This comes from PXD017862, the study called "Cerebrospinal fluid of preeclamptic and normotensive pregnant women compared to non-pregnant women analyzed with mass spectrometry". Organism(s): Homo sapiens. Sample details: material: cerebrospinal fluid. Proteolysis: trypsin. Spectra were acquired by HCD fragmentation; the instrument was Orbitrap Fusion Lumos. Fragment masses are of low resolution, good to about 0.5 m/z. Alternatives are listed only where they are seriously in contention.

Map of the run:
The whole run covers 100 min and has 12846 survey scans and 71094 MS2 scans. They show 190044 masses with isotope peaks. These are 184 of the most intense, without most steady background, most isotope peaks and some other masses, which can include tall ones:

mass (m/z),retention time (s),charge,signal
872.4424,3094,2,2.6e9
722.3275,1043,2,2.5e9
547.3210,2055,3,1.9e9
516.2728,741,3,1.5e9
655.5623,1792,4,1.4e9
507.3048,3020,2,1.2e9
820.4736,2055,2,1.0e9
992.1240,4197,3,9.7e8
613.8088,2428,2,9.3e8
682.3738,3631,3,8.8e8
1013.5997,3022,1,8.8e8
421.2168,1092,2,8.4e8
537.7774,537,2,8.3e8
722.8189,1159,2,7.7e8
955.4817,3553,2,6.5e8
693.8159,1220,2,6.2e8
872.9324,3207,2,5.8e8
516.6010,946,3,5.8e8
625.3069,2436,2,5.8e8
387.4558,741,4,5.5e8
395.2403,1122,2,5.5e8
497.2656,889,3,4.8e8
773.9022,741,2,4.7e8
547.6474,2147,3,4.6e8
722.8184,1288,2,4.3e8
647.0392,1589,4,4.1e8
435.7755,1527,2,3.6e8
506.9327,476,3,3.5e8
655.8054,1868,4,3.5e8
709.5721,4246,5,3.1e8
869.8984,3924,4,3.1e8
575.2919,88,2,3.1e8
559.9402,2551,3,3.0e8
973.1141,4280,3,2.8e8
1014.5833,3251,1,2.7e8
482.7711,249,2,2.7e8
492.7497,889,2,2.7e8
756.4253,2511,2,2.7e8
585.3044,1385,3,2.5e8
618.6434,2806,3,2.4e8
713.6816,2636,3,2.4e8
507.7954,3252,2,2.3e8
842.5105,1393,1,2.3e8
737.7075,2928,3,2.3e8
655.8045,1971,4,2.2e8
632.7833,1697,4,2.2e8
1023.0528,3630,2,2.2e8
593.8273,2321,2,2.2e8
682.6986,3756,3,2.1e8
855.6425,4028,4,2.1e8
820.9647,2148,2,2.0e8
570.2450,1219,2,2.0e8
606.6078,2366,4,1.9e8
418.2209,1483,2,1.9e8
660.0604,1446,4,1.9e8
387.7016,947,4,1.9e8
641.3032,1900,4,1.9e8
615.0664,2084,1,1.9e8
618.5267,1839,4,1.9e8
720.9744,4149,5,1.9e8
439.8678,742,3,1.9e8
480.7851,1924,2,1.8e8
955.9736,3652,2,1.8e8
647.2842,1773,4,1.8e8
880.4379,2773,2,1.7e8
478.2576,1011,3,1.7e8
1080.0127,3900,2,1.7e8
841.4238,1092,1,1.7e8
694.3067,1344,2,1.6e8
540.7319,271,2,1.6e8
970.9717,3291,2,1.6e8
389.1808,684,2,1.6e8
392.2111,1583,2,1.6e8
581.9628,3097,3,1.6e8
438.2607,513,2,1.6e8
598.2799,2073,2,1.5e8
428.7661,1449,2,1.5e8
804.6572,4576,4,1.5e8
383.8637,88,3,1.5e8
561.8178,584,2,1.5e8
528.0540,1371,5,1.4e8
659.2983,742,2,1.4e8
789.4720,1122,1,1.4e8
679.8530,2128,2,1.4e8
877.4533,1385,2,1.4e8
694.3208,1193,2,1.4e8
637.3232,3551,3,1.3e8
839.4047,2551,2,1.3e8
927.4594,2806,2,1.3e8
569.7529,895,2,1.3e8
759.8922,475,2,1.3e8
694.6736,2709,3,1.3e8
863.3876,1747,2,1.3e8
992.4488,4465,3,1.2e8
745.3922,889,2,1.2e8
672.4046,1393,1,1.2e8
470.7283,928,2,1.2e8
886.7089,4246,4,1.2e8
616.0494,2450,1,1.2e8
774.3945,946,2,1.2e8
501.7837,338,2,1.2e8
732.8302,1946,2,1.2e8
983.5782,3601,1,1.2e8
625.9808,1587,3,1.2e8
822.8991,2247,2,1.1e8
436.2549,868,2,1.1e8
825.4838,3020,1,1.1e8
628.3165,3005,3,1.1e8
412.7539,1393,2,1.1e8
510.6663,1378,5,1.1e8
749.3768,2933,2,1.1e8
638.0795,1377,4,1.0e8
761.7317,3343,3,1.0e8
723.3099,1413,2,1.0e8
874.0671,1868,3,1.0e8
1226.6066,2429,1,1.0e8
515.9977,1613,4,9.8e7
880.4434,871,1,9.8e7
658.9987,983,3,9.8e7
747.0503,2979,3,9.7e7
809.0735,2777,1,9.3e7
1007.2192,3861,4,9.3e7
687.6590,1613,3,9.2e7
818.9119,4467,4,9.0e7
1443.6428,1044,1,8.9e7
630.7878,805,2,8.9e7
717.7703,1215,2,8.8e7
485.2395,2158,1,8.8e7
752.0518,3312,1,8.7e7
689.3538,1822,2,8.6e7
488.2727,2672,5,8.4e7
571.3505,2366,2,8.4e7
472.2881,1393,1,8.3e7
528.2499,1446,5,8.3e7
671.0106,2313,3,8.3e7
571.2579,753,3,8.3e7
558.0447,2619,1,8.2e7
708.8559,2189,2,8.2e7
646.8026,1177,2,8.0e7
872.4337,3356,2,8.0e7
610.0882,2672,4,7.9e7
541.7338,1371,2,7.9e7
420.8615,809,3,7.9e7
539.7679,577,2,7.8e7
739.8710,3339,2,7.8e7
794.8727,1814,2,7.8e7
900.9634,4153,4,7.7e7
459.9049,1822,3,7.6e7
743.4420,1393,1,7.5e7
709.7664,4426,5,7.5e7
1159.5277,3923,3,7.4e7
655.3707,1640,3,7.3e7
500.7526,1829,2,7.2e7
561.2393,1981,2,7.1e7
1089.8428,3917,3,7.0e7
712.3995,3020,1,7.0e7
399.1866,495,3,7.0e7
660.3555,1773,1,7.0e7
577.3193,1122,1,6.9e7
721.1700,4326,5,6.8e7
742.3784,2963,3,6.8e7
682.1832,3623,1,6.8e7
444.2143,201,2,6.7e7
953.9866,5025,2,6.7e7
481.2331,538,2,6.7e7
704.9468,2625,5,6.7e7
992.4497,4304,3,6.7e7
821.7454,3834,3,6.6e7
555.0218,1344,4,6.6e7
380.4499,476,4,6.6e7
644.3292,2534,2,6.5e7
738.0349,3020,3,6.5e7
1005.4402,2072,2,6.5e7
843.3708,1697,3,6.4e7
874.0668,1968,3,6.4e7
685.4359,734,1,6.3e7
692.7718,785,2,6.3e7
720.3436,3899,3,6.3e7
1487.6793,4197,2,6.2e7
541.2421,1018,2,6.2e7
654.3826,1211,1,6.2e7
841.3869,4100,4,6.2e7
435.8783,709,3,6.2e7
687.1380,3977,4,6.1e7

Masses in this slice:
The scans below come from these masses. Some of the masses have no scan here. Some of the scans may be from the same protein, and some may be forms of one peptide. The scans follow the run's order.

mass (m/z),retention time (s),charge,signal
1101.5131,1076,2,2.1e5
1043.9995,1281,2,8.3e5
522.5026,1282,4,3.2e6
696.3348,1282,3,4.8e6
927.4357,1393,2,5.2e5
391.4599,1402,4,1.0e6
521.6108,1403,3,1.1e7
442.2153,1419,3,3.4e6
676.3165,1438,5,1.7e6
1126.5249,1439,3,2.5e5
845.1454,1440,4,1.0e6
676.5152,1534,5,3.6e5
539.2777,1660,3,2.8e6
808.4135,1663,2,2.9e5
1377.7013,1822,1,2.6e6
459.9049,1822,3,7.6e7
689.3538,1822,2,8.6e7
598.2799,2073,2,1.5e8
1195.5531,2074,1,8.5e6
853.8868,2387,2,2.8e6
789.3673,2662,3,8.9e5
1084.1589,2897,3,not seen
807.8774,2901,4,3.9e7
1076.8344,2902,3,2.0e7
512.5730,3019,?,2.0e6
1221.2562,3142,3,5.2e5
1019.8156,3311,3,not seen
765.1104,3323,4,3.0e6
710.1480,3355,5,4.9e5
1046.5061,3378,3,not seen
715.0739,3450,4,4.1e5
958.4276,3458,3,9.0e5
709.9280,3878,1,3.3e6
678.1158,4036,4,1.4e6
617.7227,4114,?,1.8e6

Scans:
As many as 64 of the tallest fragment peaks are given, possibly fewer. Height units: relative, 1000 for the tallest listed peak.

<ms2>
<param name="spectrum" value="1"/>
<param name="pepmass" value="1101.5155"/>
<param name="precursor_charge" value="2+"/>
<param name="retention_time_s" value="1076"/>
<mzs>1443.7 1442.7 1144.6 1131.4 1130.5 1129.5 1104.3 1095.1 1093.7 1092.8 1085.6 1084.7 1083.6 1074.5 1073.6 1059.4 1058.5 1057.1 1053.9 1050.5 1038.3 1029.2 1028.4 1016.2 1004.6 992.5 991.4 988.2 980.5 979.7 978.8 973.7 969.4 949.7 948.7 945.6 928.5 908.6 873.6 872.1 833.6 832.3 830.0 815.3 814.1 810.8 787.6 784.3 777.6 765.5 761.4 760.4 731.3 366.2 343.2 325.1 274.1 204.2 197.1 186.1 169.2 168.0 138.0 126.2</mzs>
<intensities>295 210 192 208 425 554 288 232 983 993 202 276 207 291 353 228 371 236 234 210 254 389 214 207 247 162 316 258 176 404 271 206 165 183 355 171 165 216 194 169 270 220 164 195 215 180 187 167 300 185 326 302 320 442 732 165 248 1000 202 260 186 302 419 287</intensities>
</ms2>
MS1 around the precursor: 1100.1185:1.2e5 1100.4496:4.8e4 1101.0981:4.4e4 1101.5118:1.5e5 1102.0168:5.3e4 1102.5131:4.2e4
Explained peaks: 343.2 [y3 +PVK]; 760.4 [y6 +EC[Carbamidomethyl]K]; 1073.6 [y9 +PTD]; 1144.6 [y10 +A]; 832.3 [b7]; 1058.5 [b9 +PE]; 1129.5 [b10 +A]; 1442.7 [b13 +PTD]; 325.1 [y3-H2O]; 1092.8 [p-H2O²⁺]; 1059.4 [b9 M+1]; 1074.5 [y9 M+1]; 1130.5 [b10 M+1]
Matches:
  N[Deamidated]LREGTC[Carbamidomethyl]PEAPTDEC[Carbamidomethyl]KPVK (confidence 80%)
From: Serotransferrin (TF, P02787), if the peptide is right

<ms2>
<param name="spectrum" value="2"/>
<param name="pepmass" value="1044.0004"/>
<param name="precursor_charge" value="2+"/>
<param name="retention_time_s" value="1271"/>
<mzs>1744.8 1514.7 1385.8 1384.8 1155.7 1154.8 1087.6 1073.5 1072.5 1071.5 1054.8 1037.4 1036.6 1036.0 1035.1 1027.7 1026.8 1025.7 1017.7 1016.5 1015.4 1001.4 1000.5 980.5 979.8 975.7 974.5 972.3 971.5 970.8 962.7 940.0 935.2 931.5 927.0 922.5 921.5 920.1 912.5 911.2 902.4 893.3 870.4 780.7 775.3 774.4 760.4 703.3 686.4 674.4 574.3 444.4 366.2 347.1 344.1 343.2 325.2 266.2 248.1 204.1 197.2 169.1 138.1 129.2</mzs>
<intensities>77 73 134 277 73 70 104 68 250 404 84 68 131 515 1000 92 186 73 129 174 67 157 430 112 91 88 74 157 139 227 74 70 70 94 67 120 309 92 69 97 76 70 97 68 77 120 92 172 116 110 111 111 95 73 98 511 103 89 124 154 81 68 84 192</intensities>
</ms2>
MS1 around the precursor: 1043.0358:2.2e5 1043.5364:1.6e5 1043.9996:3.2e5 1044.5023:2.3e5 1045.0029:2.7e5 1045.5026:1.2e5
Explained peaks: 343.2 [y3 +PVK]; 574.3 [y5 +CK]; 703.3 [y6 +E]; 1016.5 [y9 +PTD]; 1087.6 [y10 +A]; 774.4 [b7]; 1000.5 [b9 +PE]; 1071.5 [b10 +A]; 1384.8 [b13 +PTD]; 1744.8 [b16 +ECK]; 129.2 [y1-H2O]; 325.2 [y3-H2O]; 686.4 [y6-NH3]; 902.4 [y8-NH3]; 366.2 [b3-H2O]; 912.5 [b17-H2O²⁺]; 921.5 [b17²⁺ or y17-H2O²⁺]; 1035.1 [p-H2O²⁺]; 775.3 [b7 M+1]; 1001.4 [b9 M+1]; 1072.5 [b10 M+1]; 1385.8 [b13 M+1]
Matches:
  NLREGTCPEAPTDECKPVK (confidence 90%)
From: Serotransferrin (TF, P02787)

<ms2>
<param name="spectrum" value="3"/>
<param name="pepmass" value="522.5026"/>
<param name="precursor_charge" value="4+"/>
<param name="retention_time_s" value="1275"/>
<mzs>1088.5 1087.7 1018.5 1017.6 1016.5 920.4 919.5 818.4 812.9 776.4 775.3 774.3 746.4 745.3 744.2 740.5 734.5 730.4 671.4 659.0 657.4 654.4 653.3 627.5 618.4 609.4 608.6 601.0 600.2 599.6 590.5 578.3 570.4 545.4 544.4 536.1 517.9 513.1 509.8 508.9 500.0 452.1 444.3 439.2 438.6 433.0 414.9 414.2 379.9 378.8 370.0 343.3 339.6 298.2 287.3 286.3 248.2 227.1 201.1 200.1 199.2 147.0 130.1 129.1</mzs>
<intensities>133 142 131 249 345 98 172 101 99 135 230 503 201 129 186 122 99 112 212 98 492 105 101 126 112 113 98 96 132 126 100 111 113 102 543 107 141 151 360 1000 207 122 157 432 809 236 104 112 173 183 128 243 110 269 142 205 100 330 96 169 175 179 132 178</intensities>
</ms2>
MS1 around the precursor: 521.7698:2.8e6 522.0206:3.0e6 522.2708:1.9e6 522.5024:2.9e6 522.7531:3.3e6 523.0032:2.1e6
Same neutral mass as scan 2, in a different charge state and at about the same time. Recurring here: that scan's b7, y3 and y9.
Explained peaks: 147.0 [y1 +K]; 343.3 [y3 +PV]; 818.4 [y7]; 919.5 [y8 +T]; 1016.5 [y9 +P]; 508.9 [y9²⁺]; 544.4 [y10²⁺ +A]; 657.4 [y12²⁺ +PE]; 438.6 [y12³⁺]; 570.4 [b5]; 671.4 [b6 +T]; 774.3 [b7 +C]; 129.1 [y1-H2O]; 746.4 [a7]; 775.3 [b7 M+1]; 920.4 [y8 M+1]; 1017.6 [y9 M+1]
Matches:
  NLREGTCPEAPTDECKPVK (confidence 99%)
From: Serotransferrin (TF, P02787)

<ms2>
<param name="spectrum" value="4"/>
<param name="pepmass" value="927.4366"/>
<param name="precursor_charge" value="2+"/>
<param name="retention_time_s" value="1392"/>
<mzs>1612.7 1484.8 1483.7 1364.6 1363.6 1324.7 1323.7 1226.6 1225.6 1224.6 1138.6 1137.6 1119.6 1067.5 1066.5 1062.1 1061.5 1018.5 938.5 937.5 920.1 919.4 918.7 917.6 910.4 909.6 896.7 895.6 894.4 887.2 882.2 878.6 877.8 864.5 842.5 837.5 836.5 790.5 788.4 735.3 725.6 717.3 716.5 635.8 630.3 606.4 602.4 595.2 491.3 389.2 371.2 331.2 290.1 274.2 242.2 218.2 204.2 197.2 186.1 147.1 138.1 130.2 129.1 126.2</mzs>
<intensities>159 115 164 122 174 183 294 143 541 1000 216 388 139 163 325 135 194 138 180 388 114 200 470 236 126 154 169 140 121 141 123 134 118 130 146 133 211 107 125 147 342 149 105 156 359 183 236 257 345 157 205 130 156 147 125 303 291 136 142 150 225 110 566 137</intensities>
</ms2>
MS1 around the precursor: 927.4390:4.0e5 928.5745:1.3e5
Explained peaks: 147.1 [y1 +K]; 218.2 [y2 +A]; 331.2 [y3 +I]; 491.3 [y4 +C[Carbamidomethyl]]; 606.4 [y5 +D]; 735.3 [y6 +E]; 836.5 [y7 +T]; 937.5 [y8 +T]; 1066.5 [y9 +E]; 1137.6 [y10 +A]; 1224.6 [y11 +S]; 1323.7 [y12 +V]; 1483.7 [y13 +C[Carbamidomethyl]]; 1612.7 [y14 +E]; 242.2 [b2 +KI]; 371.2 [b3 +E]; 630.3 [b5 +C[Carbamidomethyl]V]; 788.4 [b7 +SA]; 917.6 [b8 +E]; 1018.5 [b9 +T]; 1119.6 [b10 +T]; 1363.6 [b12 +ED]; 129.1 [y1-H2O]; 602.4 [a5]; 717.3 [b6 or y6-H2O]; 918.7 [p-H2O²⁺]; 837.5 [y7 M+1]; 938.5 [y8 M+1]; 1067.5 [y9 M+1]; 1138.6 [y10 M+1]; 1225.6 [y11 M+1]; 1324.7 [y12 M+1]; 1364.6 [b12 M+1]; 1484.8 [y13 M+1]
Matches:
  KIEC[Carbamidomethyl]VSAETTEDC[Carbamidomethyl]IAK (confidence 99%)
From: Serotransferrin (TF, P02787)

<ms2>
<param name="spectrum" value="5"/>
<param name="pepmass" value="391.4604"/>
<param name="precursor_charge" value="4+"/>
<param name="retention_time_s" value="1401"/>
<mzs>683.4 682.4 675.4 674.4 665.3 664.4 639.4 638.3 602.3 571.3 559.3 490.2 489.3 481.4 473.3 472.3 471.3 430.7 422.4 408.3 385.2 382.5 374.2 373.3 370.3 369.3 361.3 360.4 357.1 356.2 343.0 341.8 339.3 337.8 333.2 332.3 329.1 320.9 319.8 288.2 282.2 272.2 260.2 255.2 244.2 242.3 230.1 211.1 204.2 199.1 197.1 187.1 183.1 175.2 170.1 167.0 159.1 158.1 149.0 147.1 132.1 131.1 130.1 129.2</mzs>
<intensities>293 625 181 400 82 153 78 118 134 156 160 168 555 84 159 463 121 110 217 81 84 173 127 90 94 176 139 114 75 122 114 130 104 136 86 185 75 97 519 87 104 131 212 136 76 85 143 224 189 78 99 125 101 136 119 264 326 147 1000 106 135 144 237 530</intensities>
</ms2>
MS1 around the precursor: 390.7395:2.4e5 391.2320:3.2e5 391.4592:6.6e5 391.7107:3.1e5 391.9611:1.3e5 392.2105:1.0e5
Explained peaks: 147.1 [y1 +K]; 204.2 [y2 +G]; 332.3 [y3 +K]; 559.3 [y5 +NL]; 674.4 [y6 +D]; 430.7 [y7²⁺ +W]; 481.4 [y8²⁺ +T]; 374.2 [b4]; 489.3 [b5 +D]; 602.3 [b6 +L]; 129.2 [y1-H2O]; 187.1 [y2-NH3]; 199.1 [b2-NH3]; 356.2 [b4-H2O]; 471.3 [b5-H2O]; 159.1 [W immonium]; 490.2 [b5 M+1]; 675.4 [y6 M+1]
Matches:
  KSASDLTWDNLKGK (confidence 99%)
From: Serotransferrin (TF, P02787)

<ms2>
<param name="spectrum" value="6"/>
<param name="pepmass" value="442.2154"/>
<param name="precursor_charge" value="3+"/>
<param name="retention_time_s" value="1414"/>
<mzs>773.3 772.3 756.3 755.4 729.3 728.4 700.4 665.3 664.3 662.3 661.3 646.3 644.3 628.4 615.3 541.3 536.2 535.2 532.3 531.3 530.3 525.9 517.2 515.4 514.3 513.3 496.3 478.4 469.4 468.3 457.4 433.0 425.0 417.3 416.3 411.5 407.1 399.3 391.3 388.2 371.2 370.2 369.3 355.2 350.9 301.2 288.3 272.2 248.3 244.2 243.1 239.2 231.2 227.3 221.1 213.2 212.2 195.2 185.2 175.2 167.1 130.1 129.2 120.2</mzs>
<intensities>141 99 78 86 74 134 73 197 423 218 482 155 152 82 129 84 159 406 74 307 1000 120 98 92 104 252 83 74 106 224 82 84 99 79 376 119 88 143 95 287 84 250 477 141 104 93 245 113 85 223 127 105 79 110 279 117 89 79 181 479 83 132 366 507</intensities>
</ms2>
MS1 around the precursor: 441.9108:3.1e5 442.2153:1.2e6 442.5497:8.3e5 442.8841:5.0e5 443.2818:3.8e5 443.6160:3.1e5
Explained peaks: 175.2 [y1 +R]; 288.3 [y2 +L]; 416.3 [y3 +Q]; 530.3 [y4 +N]; 661.3 [y5 +M]; 541.3 [y9²⁺]; 244.2 [b2 +KD]; 388.2 [b4 +SG]; 535.2 [b5 +F]; 664.3 [b6 +Q[Deamidated]]; 399.3 [y3-NH3]; 513.3 [y4-NH3]; 517.2 [b5-H2O]; 646.3 [b6-H2O]; 120.2 [F immonium]; 417.3 [y3 M+1]; 514.3 [y4-NH3 M+1]; 531.3 [y4 M+1]; 536.2 [b5 M+1]; 662.3 [y5 M+1]; 665.3 [b6 M+1]
Matches:
  KDSGFQ[Deamidated]MNQLR (confidence 90%)
  KDSGFQMN[Deamidated]QLR (confidence 5%)
Same sequence; the site is what is uncertain.
From: Serotransferrin (TF, P02787)

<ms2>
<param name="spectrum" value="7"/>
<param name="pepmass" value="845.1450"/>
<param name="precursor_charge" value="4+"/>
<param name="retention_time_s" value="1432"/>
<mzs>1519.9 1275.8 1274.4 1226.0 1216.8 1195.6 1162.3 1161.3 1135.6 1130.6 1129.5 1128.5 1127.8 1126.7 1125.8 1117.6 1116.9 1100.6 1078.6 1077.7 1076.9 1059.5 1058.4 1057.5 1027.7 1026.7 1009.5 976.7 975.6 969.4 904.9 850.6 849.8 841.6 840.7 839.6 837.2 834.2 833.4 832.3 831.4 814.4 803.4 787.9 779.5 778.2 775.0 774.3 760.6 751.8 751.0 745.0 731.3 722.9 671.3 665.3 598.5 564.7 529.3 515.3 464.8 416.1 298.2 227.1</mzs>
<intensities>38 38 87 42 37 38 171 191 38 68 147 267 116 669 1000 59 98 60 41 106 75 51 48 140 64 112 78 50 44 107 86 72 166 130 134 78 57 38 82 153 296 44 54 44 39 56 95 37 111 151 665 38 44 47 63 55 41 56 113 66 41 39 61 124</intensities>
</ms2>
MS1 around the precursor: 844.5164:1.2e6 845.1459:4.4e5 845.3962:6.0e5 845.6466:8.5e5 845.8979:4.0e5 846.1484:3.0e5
Explained peaks: 665.3 [y5]; 1009.5 [y8 +C[Carbamidomethyl]AL]; 1195.6 [y9 +W]; 598.5 [y9²⁺]; 1519.9 [y12 +PVK]; 760.6 [y12²⁺]; 904.9 [y14²⁺ +C[Carbamidomethyl]K]; 1026.7 [y16²⁺ +DE]; 1076.9 [y17²⁺ +T]; 1125.8 [y18²⁺ +P]; 751.0 [y18³⁺]; 1161.3 [y19²⁺ +A]; 1274.4 [y21²⁺ +PE]; 849.8 [y21³⁺]; 671.3 [b6]; 831.4 [b7 +C[Carbamidomethyl]]; 464.8 [b8²⁺ +P]; 1057.5 [b9 +E]; 529.3 [b9²⁺]; 1128.5 [b10 +A]; 564.7 [b10²⁺]; 814.4 [b7-NH3]; 803.4 [a7]; 969.4 [y15²⁺ or b17-H2O²⁺]; 1116.9 [y18-H2O²⁺ or y18-NH3²⁺]; 840.7 [p-H2O⁴⁺]; 832.3 [b7 M+1]; 1058.4 [b9 M+1]; 1129.5 [b10 M+1]
Matches:
  NLREGTC[Carbamidomethyl]PEAPTDEC[Carbamidomethyl]KPVKWC[Carbamidomethyl]ALSHHER (confidence 99%)
From: Serotransferrin (TF, P02787)

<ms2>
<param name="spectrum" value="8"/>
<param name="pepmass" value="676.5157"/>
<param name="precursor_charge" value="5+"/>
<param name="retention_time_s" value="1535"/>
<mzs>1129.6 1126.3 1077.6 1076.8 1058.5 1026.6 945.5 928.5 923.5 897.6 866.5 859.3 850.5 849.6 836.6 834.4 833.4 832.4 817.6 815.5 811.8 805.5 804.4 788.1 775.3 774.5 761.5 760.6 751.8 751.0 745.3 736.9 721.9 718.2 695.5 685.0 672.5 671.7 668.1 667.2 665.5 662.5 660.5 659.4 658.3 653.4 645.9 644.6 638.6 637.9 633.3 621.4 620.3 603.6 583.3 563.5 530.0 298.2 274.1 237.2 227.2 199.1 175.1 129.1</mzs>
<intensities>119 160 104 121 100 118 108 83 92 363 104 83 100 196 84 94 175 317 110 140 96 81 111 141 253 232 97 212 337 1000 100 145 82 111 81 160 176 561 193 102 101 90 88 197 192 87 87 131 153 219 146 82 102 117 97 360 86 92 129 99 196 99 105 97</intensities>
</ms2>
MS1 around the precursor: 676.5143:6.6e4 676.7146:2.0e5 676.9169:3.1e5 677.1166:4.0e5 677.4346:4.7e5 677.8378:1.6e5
Compared with scan 7, this peptide measures about 0.99 Da heavier. The peaks in common include that scan's y5, y16²⁺ and y18³⁺.
Explained peaks: 175.1 [y1 +R]; 665.5 [y5]; 849.6 [y7 +AL]; 662.5 [y10²⁺ +KWC[Carbamidomethyl]]; 603.6 [y14³⁺]; 1026.6 [y16²⁺ +DE]; 685.0 [y16³⁺]; 751.0 [y18³⁺ +PT]; 817.6 [y20³⁺ +EA]; 832.4 [b7]; 1058.5 [b9 +PE]; 530.0 [b9²⁺]; 1129.6 [b10 +A]; 721.9 [b13²⁺ +PTD]; 866.5 [b15²⁺ +EC[Carbamidomethyl]]; 760.6 [y12²⁺ or y6-H2O]; 833.4 [b7 M+1]; 850.5 [y7 M+1]
Matches:
  N[Deamidated]LREGTC[Carbamidomethyl]PEAPTDEC[Carbamidomethyl]KPVKWC[Carbamidomethyl]ALSHHER (confidence 90%)
From: Serotransferrin (TF, P02787)

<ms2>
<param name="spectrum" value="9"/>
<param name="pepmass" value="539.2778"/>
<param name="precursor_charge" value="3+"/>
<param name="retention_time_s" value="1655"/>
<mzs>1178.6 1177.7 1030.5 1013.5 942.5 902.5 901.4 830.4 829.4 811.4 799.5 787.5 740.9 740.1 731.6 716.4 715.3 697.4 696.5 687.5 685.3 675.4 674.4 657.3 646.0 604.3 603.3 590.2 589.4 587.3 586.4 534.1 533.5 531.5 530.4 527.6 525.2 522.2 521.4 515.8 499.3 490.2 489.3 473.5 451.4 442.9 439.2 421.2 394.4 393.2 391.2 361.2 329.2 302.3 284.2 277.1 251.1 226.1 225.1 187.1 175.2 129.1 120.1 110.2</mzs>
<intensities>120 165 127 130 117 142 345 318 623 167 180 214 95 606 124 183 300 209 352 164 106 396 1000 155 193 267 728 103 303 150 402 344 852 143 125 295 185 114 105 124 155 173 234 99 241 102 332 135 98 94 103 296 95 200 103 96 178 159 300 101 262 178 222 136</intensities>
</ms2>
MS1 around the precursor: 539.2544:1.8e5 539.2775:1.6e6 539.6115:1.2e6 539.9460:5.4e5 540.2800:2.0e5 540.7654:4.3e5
Explained peaks: 175.2 [y1 +R]; 361.2 [y3 +AD]; 489.3 [y4 +K]; 603.3 [y5 +N]; 302.3 [y5²⁺]; 674.4 [y6 +A]; 787.5 [y7 +L]; 394.4 [y7²⁺]; 901.4 [y8 +N]; 451.4 [y8²⁺]; 1030.5 [y9 +E]; 515.8 [y9²⁺]; 1177.7 [y10 +F]; 589.4 [y10²⁺]; 646.0 [y11²⁺ +I]; 696.5 [y12²⁺ +T]; 740.1 [y13²⁺ +S]; 225.1 [b2 +HS]; 439.2 [b4 +TI]; 586.4 [b5 +F]; 715.3 [b6 +E]; 829.4 [b7 +N]; 942.5 [b8 +L]; 1013.5 [b9 +A]; 421.2 [b4-H2O]; 811.4 [b7-H2O]; 533.5 [p-H2O³⁺]; 120.1 [F immonium]; 587.3 [b5 M+1]; 604.3 [y5 M+1]; 675.4 [y6 M+1]; 830.4 [b7 M+1]; 902.5 [y8 M+1]; 1178.6 [y10 M+1]
Matches:
  HSTIFENLANKADR (confidence 99%)
From: Serotransferrin (TF, P02787)

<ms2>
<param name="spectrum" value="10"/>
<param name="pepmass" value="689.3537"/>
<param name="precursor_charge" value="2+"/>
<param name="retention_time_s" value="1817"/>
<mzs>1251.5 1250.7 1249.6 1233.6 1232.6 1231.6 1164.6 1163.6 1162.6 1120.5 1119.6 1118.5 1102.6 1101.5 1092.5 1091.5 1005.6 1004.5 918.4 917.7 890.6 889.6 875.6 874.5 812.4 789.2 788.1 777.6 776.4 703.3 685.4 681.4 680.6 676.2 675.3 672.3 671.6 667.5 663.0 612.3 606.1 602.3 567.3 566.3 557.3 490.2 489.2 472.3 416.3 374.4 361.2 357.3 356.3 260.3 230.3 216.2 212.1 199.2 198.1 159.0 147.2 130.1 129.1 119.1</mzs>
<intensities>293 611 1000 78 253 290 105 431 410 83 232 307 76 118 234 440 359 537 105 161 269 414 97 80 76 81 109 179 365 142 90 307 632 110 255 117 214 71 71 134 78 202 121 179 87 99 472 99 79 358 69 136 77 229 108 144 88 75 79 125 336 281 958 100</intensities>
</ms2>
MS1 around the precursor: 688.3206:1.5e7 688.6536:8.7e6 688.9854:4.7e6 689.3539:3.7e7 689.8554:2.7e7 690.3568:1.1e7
Compared with scan 5, this peptide measures about 185.12 Da lighter. Shared peaks include scan 5's b6 and y1. Moved by the same mass: scan 5's y5 to 374.4 (y3 here).
Explained peaks: 147.2 [y1 +K]; 260.3 [y2 +L]; 374.4 [y3 +N]; 675.3 [y5 +WD]; 776.4 [y6 +T]; 889.6 [y7 +L]; 1004.5 [y8 +D]; 1091.5 [y9 +S]; 1162.6 [y10 +A]; 1249.6 [y11 +S]; 216.2 [b2 +KS]; 602.3 [b6]; 703.3 [b7 +T]; 1118.5 [b10 +WDN]; 1231.6 [b11 +L]; 129.1 [y1-H2O]; 198.1 [b2-H2O]; 685.4 [b7-H2O]; 1101.5 [b10-NH3]; 357.3 [y3-NH3 or b4-NH3]; 472.3 [y4-NH3 or b5-NH3]; 489.2 [b5 or y4]; 680.6 [p-H2O²⁺]; 159.0 [W immonium]; 676.2 [y5 M+1]; 777.6 [y6 M+1]; 890.6 [y7 M+1]; 1005.6 [y8 M+1]; 1092.5 [y9 M+1]; 1102.6 [b10-NH3 M+1]; 1119.6 [b10 M+1]; 1250.7 [y11 M+1]
Matches:
  KSASDLTWDNLK (confidence 99%)
From: Serotransferrin (TF, P02787)

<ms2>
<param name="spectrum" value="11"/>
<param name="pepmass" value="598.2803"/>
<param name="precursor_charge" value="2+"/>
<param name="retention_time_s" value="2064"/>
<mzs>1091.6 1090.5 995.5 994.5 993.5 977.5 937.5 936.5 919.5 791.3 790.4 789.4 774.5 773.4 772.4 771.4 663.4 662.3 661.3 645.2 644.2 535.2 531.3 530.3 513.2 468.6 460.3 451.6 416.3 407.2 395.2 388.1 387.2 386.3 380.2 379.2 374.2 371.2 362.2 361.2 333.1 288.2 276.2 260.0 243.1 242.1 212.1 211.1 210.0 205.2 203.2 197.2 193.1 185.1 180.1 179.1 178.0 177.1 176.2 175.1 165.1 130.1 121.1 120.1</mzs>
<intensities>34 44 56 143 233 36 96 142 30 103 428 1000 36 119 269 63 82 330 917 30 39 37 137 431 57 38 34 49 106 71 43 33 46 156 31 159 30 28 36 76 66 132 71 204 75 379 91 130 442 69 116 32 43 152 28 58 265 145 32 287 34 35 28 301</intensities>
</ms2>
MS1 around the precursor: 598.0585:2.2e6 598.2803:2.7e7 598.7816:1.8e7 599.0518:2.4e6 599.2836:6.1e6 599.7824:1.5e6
Compared with scan 6, the neutral mass is about 129.08 Da lighter. Shared peaks include that scan's y1, y2, y3, y4 and y5. Shifted by that mass: that scan's b6 to 535.2 (b5 here).
Explained peaks: 175.1 [y1 +R]; 288.2 [y2 +L]; 416.3 [y3 +Q]; 530.3 [y4 +N]; 661.3 [y5 +M]; 789.4 [y6 +Q]; 395.2 [y6²⁺]; 936.5 [y7 +F]; 993.5 [y8 +G]; 203.2 [b2 +DS]; 260.0 [b3 +G]; 407.2 [b4 +F]; 535.2 [b5 +Q]; 513.2 [y4-NH3]; 644.2 [y5-NH3]; 771.4 [y6-H2O]; 772.4 [y6-NH3]; 919.5 [y7-NH3]; 185.1 [b2-H2O]; 242.1 [b3-H2O]; 379.2 [a4]; 120.1 [F immonium]; 531.3 [y4 M+1]; 662.3 [y5 M+1]; 773.4 [y6-NH3 M+1]; 790.4 [y6 M+1]; 937.5 [y7 M+1]; 994.5 [y8 M+1]
Matches:
  DSGFQMNQLR (confidence 99%)
From: Serotransferrin (TF, P02787)

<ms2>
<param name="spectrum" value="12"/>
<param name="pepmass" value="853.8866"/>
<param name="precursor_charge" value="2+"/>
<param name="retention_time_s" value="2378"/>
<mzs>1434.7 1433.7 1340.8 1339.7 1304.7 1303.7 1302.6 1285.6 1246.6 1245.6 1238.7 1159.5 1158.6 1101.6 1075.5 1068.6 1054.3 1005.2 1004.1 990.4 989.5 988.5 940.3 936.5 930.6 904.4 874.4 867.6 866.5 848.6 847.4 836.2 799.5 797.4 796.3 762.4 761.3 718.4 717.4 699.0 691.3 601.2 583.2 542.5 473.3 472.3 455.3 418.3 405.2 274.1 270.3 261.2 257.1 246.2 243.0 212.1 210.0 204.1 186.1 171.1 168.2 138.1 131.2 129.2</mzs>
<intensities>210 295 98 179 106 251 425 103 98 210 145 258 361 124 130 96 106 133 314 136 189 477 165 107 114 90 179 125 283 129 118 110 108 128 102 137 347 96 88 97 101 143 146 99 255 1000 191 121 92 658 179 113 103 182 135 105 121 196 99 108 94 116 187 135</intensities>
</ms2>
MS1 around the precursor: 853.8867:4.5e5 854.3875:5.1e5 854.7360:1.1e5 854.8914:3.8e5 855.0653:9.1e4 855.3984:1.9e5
Explained peaks: 261.2 [y2 +NK]; 472.3 [y4 +PN]; 601.2 [y5 +E]; 761.3 [y6 +C[Carbamidomethyl]]; 874.4 [y7 +L]; 988.5 [y8 +N]; 1101.6 [y9 +L]; 1158.6 [y10 +G]; 1245.6 [y11 +S]; 1302.6 [y12 +G]; 1433.7 [y13 +M]; 717.4 [y13²⁺]; 797.4 [y14²⁺ +C[Carbamidomethyl]]; 274.1 [b2 +LC[Carbamidomethyl]]; 405.2 [b3 +M]; 129.2 [y1-H2O]; 455.3 [y4-NH3]; 1285.6 [y12-NH3]; 246.2 [a2]; 473.3 [y4 M+1]; 762.4 [y6 M+1]; 989.5 [y8 M+1]; 1159.5 [y10 M+1]; 1246.6 [y11 M+1]; 1303.7 [y12 M+1]; 1434.7 [y13 M+1]
Matches:
  LC[Carbamidomethyl]MGSGLNLC[Carbamidomethyl]EPNNK (confidence 99%)
From: Serotransferrin (TF, P02787)

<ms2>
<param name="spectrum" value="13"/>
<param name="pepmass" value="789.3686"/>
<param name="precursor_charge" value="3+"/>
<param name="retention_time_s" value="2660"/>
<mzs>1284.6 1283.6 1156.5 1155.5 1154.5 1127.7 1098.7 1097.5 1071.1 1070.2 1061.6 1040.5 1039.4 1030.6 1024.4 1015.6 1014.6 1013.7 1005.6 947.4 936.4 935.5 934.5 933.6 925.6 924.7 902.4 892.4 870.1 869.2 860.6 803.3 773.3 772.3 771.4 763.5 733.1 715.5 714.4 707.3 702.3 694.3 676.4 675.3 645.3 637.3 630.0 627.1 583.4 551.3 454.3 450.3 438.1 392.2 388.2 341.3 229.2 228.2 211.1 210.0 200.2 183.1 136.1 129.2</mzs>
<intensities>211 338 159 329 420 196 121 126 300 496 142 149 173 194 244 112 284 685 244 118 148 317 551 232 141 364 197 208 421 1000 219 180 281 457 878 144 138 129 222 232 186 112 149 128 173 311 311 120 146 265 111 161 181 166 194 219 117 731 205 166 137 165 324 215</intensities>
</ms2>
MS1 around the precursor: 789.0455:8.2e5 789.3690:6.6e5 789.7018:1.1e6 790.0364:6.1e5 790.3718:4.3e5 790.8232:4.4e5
Explained peaks: 450.3 [y4]; 551.3 [y5 +T]; 714.4 [y6 +Y]; 771.4 [y7 +G]; 934.5 [y8 +Y]; 1097.5 [y9 +Y]; 1154.5 [y10 +G]; 1283.6 [y11 +E]; 763.5 [y13²⁺ +NK]; 869.2 [y15²⁺ +PN]; 933.6 [y16²⁺ +E]; 1013.7 [y17²⁺ +C[Carbamidomethyl]]; 1070.2 [y18²⁺ +L]; 228.2 [b2 +LN]; 341.3 [b3 +L]; 211.1 [b2-NH3]; 200.2 [a2]; 136.1 [Y immonium]; 715.5 [y6 M+1]; 772.3 [y7 M+1]; 935.5 [y8 M+1]; 1155.5 [y10 M+1]; 1284.6 [y11 M+1]
Matches:
  LNLC[Carbamidomethyl]EPNNKEGYYGYTGAFR (confidence 99%)
From: Serotransferrin (TF, P02787)

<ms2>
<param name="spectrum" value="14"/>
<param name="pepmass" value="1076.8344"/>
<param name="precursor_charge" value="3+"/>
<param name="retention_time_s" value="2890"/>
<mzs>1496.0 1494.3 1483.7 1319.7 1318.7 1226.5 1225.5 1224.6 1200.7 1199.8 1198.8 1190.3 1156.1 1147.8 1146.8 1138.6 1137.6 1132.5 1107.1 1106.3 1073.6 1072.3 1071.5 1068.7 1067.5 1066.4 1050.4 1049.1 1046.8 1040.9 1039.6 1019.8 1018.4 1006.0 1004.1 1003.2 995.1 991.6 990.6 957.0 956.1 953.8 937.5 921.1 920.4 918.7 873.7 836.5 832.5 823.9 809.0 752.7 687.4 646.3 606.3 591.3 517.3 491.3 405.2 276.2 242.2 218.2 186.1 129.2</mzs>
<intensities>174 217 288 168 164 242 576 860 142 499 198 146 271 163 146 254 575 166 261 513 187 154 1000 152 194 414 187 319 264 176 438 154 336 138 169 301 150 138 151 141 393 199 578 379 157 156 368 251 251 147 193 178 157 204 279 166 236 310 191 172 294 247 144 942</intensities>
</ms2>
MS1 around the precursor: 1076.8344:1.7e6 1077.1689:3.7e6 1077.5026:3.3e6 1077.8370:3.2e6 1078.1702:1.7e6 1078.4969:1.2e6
Relative to scan 4, the neutral mass is about 1374.62 Da heavier. The peaks in common include scan 4's y4, y5, y7, y8, y9, y10, y11 and y13.
Explained peaks: 218.2 [y2 +AK]; 491.3 [y4 +C[Carbamidomethyl]I]; 606.3 [y5 +D]; 836.5 [y7 +TE]; 937.5 [y8 +T]; 1066.4 [y9 +E]; 1137.6 [y10 +A]; 1224.6 [y11 +S]; 1483.7 [y13 +C[Carbamidomethyl]V]; 956.1 [y17²⁺]; 1006.0 [y18²⁺ +V]; 1049.1 [y19²⁺ +S]; 1106.3 [y20²⁺ +N]; 1494.3 [y26²⁺]; 1039.6 [y27³⁺ +K]; 242.2 [b2 +LK]; 517.3 [b4 +C[Carbamidomethyl]D]; 646.3 [b5 +E]; 1018.4 [b8 +WSV]; 1132.5 [b9 +N]; 1318.7 [b11 +SV]; 752.7 [b13²⁺ +GK]; 809.0 [b14²⁺ +I]; 873.7 [b15²⁺ +E]; 953.8 [b16²⁺ +C[Carbamidomethyl]]; 1003.2 [b17²⁺ +V]; 1046.8 [b18²⁺ +S]; 129.2 [y1-H2O]; 920.4 [y8-NH3]; 1190.3 [y22-H2O²⁺]; 832.5 [b6 or b22³⁺]; 1146.8 [b20²⁺ or y21-H2O²⁺]; 1067.5 [y9 M+1]; 1138.6 [y10 M+1]; 1225.5 [y11 M+1]; 1319.7 [b11 M+1]
Matches:
  LKC[Carbamidomethyl]DEWSVNSVGKIEC[Carbamidomethyl]VSAETTEDC[Carbamidomethyl]IAK (confidence 99%)
From: Serotransferrin (TF, P02787)

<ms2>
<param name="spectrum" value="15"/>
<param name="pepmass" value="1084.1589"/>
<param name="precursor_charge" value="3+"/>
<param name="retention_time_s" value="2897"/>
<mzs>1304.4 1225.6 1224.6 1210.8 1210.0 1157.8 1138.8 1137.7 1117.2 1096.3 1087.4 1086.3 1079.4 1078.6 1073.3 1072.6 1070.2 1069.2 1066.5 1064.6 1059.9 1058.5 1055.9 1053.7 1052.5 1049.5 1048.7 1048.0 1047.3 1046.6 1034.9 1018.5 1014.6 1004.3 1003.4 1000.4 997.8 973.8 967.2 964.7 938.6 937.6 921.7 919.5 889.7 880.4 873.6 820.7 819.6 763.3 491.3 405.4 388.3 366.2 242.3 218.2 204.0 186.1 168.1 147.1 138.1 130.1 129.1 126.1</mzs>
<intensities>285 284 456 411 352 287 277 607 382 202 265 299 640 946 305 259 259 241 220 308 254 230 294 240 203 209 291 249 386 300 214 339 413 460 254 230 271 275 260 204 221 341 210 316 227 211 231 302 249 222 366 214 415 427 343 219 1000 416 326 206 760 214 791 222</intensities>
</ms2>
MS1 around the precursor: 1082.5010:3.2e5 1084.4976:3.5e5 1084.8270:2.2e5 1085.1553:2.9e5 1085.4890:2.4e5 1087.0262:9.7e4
Compared with scan 14, this peptide measures about 21.97 Da heavier. The peaks in common include scan 14's b2, b8, y2, y4, y8, y9, y10 and y11. Moved by the same mass, divided by the ion's charge: scan 14's b16²⁺ to 964.7, y17²⁺ to 967.2, y19²⁺ to 1059.9, y20²⁺ to 1117.2, y27³⁺ to 1046.6.
Explained peaks: 147.1 [y1 +K]; 218.2 [y2 +A]; 491.3 [y4 +C[Carbamidomethyl]I]; 937.6 [y8]; 1066.5 [y9 +E]; 1137.7 [y10 +A]; 1224.6 [y11 +S]; 967.2 [y17²⁺]; 1059.9 [y19²⁺ +SV]; 1117.2 [y20²⁺ +N]; 1210.0 [y22²⁺ +SV]; 1046.6 [y27³⁺]; 242.3 [b2 +LK]; 919.5 [b7]; 1018.5 [b8 +V]; 964.7 [b16²⁺]; 129.1 [y1-H2O]; 1048.7 [b18-H2O²⁺]; 1157.8 [b20²⁺ or y21-H2O²⁺]; 1078.6 [p-H2O³⁺]; 1138.8 [y10 M+1]; 1225.6 [y11 M+1]
Matches:
  LKC[Carbamidomethyl]DEWSVNSVGKIEC[Carbamidomethyl]VSAETTEDC[Carbamidomethyl]IAK plus a sodium ion in place of a proton (+21.982 Da), site not determined (confidence 90%)
From: Serotransferrin (TF, P02787)

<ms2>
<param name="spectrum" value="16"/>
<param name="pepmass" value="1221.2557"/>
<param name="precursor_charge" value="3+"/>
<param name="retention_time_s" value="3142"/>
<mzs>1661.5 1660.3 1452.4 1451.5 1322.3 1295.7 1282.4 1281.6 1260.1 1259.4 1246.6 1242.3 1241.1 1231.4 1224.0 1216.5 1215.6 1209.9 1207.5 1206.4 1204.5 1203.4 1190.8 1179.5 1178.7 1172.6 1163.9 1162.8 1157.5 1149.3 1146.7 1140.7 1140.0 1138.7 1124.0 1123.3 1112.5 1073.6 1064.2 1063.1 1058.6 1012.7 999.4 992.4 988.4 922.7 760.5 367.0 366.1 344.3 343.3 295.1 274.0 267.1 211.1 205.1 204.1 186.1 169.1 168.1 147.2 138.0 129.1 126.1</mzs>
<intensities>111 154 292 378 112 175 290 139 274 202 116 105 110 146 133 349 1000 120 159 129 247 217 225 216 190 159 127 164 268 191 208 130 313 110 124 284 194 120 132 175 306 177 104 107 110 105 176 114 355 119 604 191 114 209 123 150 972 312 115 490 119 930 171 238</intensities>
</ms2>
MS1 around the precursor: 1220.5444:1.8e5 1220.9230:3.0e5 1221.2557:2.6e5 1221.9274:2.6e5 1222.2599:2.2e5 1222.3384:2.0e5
Explained peaks: 147.2 [y1 +K]; 343.3 [y3 +PV]; 760.5 [y6 +EC[Carbamidomethyl]K]; 1073.6 [y9 +PTD]; 1179.5 [y20²⁺]; 1123.3 [y29³⁺]; 295.1 [b2 +MY]; 922.7 [b15²⁺]; 1259.4 [b21²⁺]; 1451.5 [b25²⁺]; 1172.6 [b30³⁺]; 129.1 [y1-H2O]; 267.1 [a2]
Matches:
  MYLGYEYVTAIRNLREGTC[Carbamidomethyl]PEAPTDEC[Carbamidomethyl]KPVK with an M+1 precursor (confidence 30%)
  MYLGYEYVTAIRN[Deamidated]LREGTC[Carbamidomethyl]PEAPTDEC[Carbamidomethyl]KPVK (confidence 10%)
From: Serotransferrin (TF, P02787), if the peptide is right

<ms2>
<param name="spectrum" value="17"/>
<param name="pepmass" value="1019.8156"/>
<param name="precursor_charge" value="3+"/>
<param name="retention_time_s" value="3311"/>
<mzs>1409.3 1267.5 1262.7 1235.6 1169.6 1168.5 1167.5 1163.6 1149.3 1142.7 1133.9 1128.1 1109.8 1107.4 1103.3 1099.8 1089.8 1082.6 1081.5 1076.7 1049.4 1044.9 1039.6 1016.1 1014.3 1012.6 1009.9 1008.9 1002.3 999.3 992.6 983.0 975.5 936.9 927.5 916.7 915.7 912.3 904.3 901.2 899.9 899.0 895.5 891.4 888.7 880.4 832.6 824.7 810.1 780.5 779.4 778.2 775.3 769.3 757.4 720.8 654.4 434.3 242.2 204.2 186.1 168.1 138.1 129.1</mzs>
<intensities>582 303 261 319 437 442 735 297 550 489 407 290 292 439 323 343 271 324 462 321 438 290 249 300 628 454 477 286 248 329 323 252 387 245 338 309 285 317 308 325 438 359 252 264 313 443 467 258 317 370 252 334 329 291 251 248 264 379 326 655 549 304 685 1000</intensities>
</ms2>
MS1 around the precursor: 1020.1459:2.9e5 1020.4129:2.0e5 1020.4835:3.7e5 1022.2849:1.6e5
Explained peaks: 434.3 [y4]; 880.4 [y8]; 1167.5 [y11 +SAE]; 899.0 [y17²⁺]; 1049.4 [y20²⁺ +NSV]; 1235.6 [y23²⁺ +WSV]; 242.2 [b2 +LK]; 775.3 [b6]; 780.5 [b14²⁺]; 129.1 [y1-H2O]; 983.0 [y19-H2O²⁺]; 757.4 [b6-H2O]; 936.9 [b17-H2O²⁺]; 1089.8 [b20²⁺ or y21-H2O²⁺]; 1168.5 [y11 M+1]
Matches:
  LKCDEWSVNSVGKIECVSAETTEDCIAK (confidence 90%)
From: Serotransferrin (TF, P02787)

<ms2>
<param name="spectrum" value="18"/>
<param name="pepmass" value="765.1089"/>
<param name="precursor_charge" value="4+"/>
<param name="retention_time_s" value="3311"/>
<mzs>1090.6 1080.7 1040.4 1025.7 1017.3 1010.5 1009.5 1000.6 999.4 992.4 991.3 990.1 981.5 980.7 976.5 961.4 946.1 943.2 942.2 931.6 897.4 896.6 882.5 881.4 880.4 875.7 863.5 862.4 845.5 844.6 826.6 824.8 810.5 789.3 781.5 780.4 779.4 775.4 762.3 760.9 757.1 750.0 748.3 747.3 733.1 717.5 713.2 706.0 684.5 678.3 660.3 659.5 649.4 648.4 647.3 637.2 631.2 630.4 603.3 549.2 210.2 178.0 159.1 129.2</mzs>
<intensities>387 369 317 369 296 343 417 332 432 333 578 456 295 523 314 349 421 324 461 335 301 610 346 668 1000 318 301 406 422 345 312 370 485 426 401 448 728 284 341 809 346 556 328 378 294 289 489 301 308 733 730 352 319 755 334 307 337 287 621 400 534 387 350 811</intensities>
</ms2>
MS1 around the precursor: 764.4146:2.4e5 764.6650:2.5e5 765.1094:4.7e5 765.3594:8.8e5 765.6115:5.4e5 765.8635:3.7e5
Explained peaks: 549.2 [y5]; 678.3 [y6 +E]; 779.4 [y7 +T]; 880.4 [y8 +T]; 1009.5 [y9 +E]; 750.0 [y14²⁺]; 733.1 [y21³⁺]; 775.4 [b6]; 862.4 [b7 +S]; 961.4 [b8 +V]; 896.6 [b16²⁺]; 946.1 [b17²⁺ +V]; 760.9 [p-H2O⁴⁺]; 159.1 [W immonium]; 881.4 [y8 M+1]; 1010.5 [y9 M+1]
Matches:
  LKCDEWSVNSVGKIECVSAETTEDCIAK (confidence 99%)
From: Serotransferrin (TF, P02787)

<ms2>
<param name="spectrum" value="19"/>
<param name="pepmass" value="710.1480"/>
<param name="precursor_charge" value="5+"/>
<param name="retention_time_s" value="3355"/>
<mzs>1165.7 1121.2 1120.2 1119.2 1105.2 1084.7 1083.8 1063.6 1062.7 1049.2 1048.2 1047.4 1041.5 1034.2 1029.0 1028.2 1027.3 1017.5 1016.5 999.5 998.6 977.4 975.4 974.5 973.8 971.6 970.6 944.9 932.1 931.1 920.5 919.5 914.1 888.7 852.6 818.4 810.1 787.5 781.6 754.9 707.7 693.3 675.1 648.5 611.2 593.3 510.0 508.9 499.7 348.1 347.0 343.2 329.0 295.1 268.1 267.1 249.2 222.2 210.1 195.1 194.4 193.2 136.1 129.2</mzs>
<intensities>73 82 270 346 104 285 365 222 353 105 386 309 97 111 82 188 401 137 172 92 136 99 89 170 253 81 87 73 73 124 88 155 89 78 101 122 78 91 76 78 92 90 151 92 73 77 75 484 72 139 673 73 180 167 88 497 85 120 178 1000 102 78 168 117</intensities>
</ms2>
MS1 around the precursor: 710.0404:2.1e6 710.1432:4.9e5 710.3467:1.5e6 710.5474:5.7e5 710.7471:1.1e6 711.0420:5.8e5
Against scan 3, this peptide measures about 1459.72 Da heavier. The peaks in common include that scan's y3, y7, y8, y9 and y9²⁺.
Explained peaks: 343.2 [y3 +PVK]; 818.4 [y7]; 919.5 [y8 +T]; 1016.5 [y9 +P]; 508.9 [y9²⁺]; 852.6 [y16²⁺]; 810.1 [y22³⁺]; 1047.4 [y28³⁺]; 295.1 [b2 +MY]; 129.2 [y1-H2O]; 267.1 [a2]; 136.1 [Y immonium]; 1017.5 [y9 M+1]
Matches:
  MYLGYEYVTAIRNLREGTCPEAPTDECKPVK (confidence 90%)
From: Serotransferrin (TF, P02787)

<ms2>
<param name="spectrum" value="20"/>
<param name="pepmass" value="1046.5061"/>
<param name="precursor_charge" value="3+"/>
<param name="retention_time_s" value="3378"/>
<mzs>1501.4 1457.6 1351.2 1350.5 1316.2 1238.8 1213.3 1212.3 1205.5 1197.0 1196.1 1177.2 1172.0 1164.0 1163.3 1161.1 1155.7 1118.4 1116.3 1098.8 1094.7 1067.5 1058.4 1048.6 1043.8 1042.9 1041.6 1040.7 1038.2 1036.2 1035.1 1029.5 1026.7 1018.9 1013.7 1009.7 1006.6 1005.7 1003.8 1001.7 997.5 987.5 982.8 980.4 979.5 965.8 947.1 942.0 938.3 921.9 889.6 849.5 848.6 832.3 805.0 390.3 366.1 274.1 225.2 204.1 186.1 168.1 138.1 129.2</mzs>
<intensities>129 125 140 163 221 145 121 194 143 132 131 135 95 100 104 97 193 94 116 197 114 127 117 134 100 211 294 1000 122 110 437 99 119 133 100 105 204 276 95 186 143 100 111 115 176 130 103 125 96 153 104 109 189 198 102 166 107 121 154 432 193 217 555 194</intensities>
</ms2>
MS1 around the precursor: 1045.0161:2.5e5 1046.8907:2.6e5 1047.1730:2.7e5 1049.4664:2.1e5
Explained peaks: nothing assigned
Matches: none found

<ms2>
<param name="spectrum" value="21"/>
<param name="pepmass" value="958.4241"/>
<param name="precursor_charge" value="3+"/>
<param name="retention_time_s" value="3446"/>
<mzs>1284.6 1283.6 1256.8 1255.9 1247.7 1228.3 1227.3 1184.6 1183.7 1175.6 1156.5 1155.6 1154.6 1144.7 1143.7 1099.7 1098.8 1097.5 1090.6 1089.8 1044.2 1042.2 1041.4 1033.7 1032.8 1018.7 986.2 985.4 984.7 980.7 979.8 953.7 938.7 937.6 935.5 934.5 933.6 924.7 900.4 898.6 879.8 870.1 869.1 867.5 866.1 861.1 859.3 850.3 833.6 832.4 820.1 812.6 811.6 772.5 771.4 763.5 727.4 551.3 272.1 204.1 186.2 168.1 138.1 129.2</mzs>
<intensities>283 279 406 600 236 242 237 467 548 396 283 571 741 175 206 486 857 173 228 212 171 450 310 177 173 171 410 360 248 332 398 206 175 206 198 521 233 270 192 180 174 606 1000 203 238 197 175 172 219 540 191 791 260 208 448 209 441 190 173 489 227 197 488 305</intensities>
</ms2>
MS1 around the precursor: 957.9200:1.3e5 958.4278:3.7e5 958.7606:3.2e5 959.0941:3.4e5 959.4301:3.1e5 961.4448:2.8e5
Against scan 13, this peptide measures about 507.17 Da heavier. Shared peaks include that scan's y7, y8, y9, y10, y11, y13²⁺, y15²⁺ and y16²⁺.
Explained peaks: 551.3 [y5]; 771.4 [y7 +GY]; 934.5 [y8 +Y]; 1097.5 [y9 +Y]; 1154.6 [y10 +G]; 1283.6 [y11 +E]; 763.5 [y13²⁺ +NK]; 869.1 [y15²⁺ +PN]; 933.6 [y16²⁺ +E]; 985.4 [y17²⁺ +C]; 1041.4 [y18²⁺ +L]; 1098.8 [y19²⁺ +N]; 1183.7 [y21²⁺ +GL]; 1227.3 [y22²⁺ +S]; 1255.9 [y23²⁺ +G]; 811.6 [y14-H2O²⁺]; 924.7 [y16-H2O²⁺]; 772.5 [y7 M+1]; 935.5 [y8 M+1]; 1155.6 [y10 M+1]; 1284.6 [y11 M+1]
Matches:
  LCM[Oxidation]GSGLNLCEPNNKEGYYGYTGAFR (confidence 99%)
From: Serotransferrin (TF, P02787)

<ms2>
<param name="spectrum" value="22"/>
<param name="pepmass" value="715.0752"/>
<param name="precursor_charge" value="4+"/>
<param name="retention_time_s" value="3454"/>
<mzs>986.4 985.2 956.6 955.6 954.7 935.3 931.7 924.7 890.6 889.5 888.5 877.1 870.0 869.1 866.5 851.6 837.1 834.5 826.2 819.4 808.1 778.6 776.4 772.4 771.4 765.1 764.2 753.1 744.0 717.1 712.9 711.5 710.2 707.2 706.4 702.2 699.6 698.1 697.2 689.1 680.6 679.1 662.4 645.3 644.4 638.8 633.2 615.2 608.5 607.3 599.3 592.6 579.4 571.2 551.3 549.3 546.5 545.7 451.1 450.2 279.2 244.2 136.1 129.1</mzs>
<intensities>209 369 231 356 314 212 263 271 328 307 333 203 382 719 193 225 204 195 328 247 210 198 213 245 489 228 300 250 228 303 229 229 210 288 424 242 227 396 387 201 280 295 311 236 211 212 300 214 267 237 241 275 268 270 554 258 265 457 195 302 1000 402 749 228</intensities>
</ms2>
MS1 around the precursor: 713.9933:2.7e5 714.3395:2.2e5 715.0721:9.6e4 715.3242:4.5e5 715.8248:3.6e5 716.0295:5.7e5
Compared with scan 21, the neutral mass is about 15.98 Da lighter. Shared peaks include that scan's y5, y7, y15²⁺ and y17²⁺.
Explained peaks: 450.2 [y4]; 551.3 [y5 +T]; 771.4 [y7 +GY]; 706.4 [y12²⁺]; 869.1 [y15²⁺ +PNN]; 985.2 [y17²⁺ +CE]; 662.4 [b7]; 776.4 [b8 +N]; 644.4 [b7-H2O]; 549.3 [b6 or y9²⁺]; 136.1 [Y immonium]; 772.4 [y7 M+1]
Matches:
  LCMGSGLNLCEPNNKEGYYGYTGAFR (confidence 90%)
From: Serotransferrin (TF, P02787)

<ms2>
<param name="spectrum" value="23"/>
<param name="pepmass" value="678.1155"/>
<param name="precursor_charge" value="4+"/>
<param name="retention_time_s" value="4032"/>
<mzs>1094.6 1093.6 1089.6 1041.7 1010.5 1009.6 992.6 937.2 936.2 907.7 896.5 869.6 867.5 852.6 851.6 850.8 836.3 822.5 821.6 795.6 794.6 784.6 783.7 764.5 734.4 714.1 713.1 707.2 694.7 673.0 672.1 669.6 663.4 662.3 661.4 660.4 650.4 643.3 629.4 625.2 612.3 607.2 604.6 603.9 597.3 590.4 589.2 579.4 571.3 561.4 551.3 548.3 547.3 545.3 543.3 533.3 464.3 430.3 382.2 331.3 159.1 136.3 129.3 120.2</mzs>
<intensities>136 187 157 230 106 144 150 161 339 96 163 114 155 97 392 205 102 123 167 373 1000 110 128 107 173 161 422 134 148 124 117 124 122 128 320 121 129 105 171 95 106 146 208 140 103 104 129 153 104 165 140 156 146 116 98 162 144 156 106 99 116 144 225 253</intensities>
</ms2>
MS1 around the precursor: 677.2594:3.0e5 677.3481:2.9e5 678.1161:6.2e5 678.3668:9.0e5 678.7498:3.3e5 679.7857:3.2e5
Explained peaks: 867.5 [y7]; 1093.6 [y9 +PE]; 547.3 [y9²⁺]; 661.4 [y11²⁺ +DL]; 713.1 [y12²⁺ +C]; 794.6 [y13²⁺ +Y]; 907.7 [y15²⁺ +LL]; 936.2 [y16²⁺ +G]; 629.4 [b6]; 896.5 [b9 +PIG]; 1009.6 [b10 +L]; 643.3 [b12²⁺ +LY]; 597.3 [y5-NH3]; 612.3 [b6-NH3]; 694.7 [y18³⁺ or b13²⁺]; 992.6 [y17²⁺ or b10-NH3]; 136.3 [Y immonium]; 1010.5 [b10 M+1]; 1094.6 [y9 M+1]
Matches:
  SAGWNIPIGLLYCDLPEPRKPLEK (confidence 99%)
From: Serotransferrin (TF, P02787)

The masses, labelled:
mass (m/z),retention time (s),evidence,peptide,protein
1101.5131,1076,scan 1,N[Deamidated]LREGTC[Carbamidomethyl]PEAPTDEC[Carbamidomethyl]KPVK (uncertain),"TF, if the peptide is right"
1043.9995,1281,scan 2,NLREGTCPEAPTDECKPVK,TF
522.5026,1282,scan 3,NLREGTCPEAPTDECKPVK,TF
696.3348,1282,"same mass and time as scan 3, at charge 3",NLREGTCPEAPTDECKPVK,TF
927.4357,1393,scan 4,KIEC[Carbamidomethyl]VSAETTEDC[Carbamidomethyl]IAK,TF
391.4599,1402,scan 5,KSASDLTWDNLKGK,TF
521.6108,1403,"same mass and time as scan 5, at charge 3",KSASDLTWDNLKGK,TF
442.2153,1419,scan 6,KDSGFQ[Deamidated]MNQLR (site uncertain),TF
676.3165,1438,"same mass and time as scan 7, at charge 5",NLREGTC[Carbamidomethyl]PEAPTDEC[Carbamidomethyl]KPVKWC[Carbamidomethyl]ALSHHER,TF
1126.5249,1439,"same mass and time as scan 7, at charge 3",NLREGTC[Carbamidomethyl]PEAPTDEC[Carbamidomethyl]KPVKWC[Carbamidomethyl]ALSHHER,TF
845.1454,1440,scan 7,NLREGTC[Carbamidomethyl]PEAPTDEC[Carbamidomethyl]KPVKWC[Carbamidomethyl]ALSHHER,TF
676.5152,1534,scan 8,N[Deamidated]LREGTC[Carbamidomethyl]PEAPTDEC[Carbamidomethyl]KPVKWC[Carbamidomethyl]ALSHHER,TF
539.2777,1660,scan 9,HSTIFENLANKADR,TF
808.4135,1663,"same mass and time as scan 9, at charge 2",HSTIFENLANKADR,TF
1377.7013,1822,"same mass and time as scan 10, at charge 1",KSASDLTWDNLK,TF
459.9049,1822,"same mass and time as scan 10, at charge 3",KSASDLTWDNLK,TF
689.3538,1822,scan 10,KSASDLTWDNLK,TF
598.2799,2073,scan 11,DSGFQMNQLR,TF
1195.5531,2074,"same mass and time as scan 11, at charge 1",DSGFQMNQLR,TF
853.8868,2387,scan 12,LC[Carbamidomethyl]MGSGLNLC[Carbamidomethyl]EPNNK,TF
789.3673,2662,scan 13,LNLC[Carbamidomethyl]EPNNKEGYYGYTGAFR,TF
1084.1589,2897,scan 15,LKC[Carbamidomethyl]DEWSVNSVGKIEC[Carbamidomethyl]VSAETTEDC[Carbamidomethyl]IAK with a sodium ion in place of a proton (+21.982 Da); the site is not settled,TF
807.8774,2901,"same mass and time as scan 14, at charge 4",LKC[Carbamidomethyl]DEWSVNSVGKIEC[Carbamidomethyl]VSAETTEDC[Carbamidomethyl]IAK,TF
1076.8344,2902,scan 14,LKC[Carbamidomethyl]DEWSVNSVGKIEC[Carbamidomethyl]VSAETTEDC[Carbamidomethyl]IAK,TF
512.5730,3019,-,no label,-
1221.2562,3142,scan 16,MYLGYEYVTAIRNLREGTC[Carbamidomethyl]PEAPTDEC[Carbamidomethyl]KPVK with an M+1 precursor (only a guess),"TF, if the peptide is right"
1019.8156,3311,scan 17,LKCDEWSVNSVGKIECVSAETTEDCIAK,TF
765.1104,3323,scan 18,LKCDEWSVNSVGKIECVSAETTEDCIAK,TF
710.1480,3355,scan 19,MYLGYEYVTAIRNLREGTCPEAPTDECKPVK,TF
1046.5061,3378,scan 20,no label,-
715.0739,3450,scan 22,LCMGSGLNLCEPNNKEGYYGYTGAFR,TF
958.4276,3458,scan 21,LCM[Oxidation]GSGLNLCEPNNKEGYYGYTGAFR,TF
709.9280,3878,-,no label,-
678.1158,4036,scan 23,SAGWNIPIGLLYCDLPEPRKPLEK,TF
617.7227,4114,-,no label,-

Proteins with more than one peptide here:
- Scans 2, 3, 4, 5, 6, 7, 8, 9, 10, 11, 12, 13, 14, 15, 17, 18, 19, 21, 22 and 23: 14 peptides of Serotransferrin (TF, P02787). These scans cover residues 122-132, 144-167, 226-239, 332-399, 453-466 and 516-541 of its 698 residues. Scans 1 and 16 may belong here too.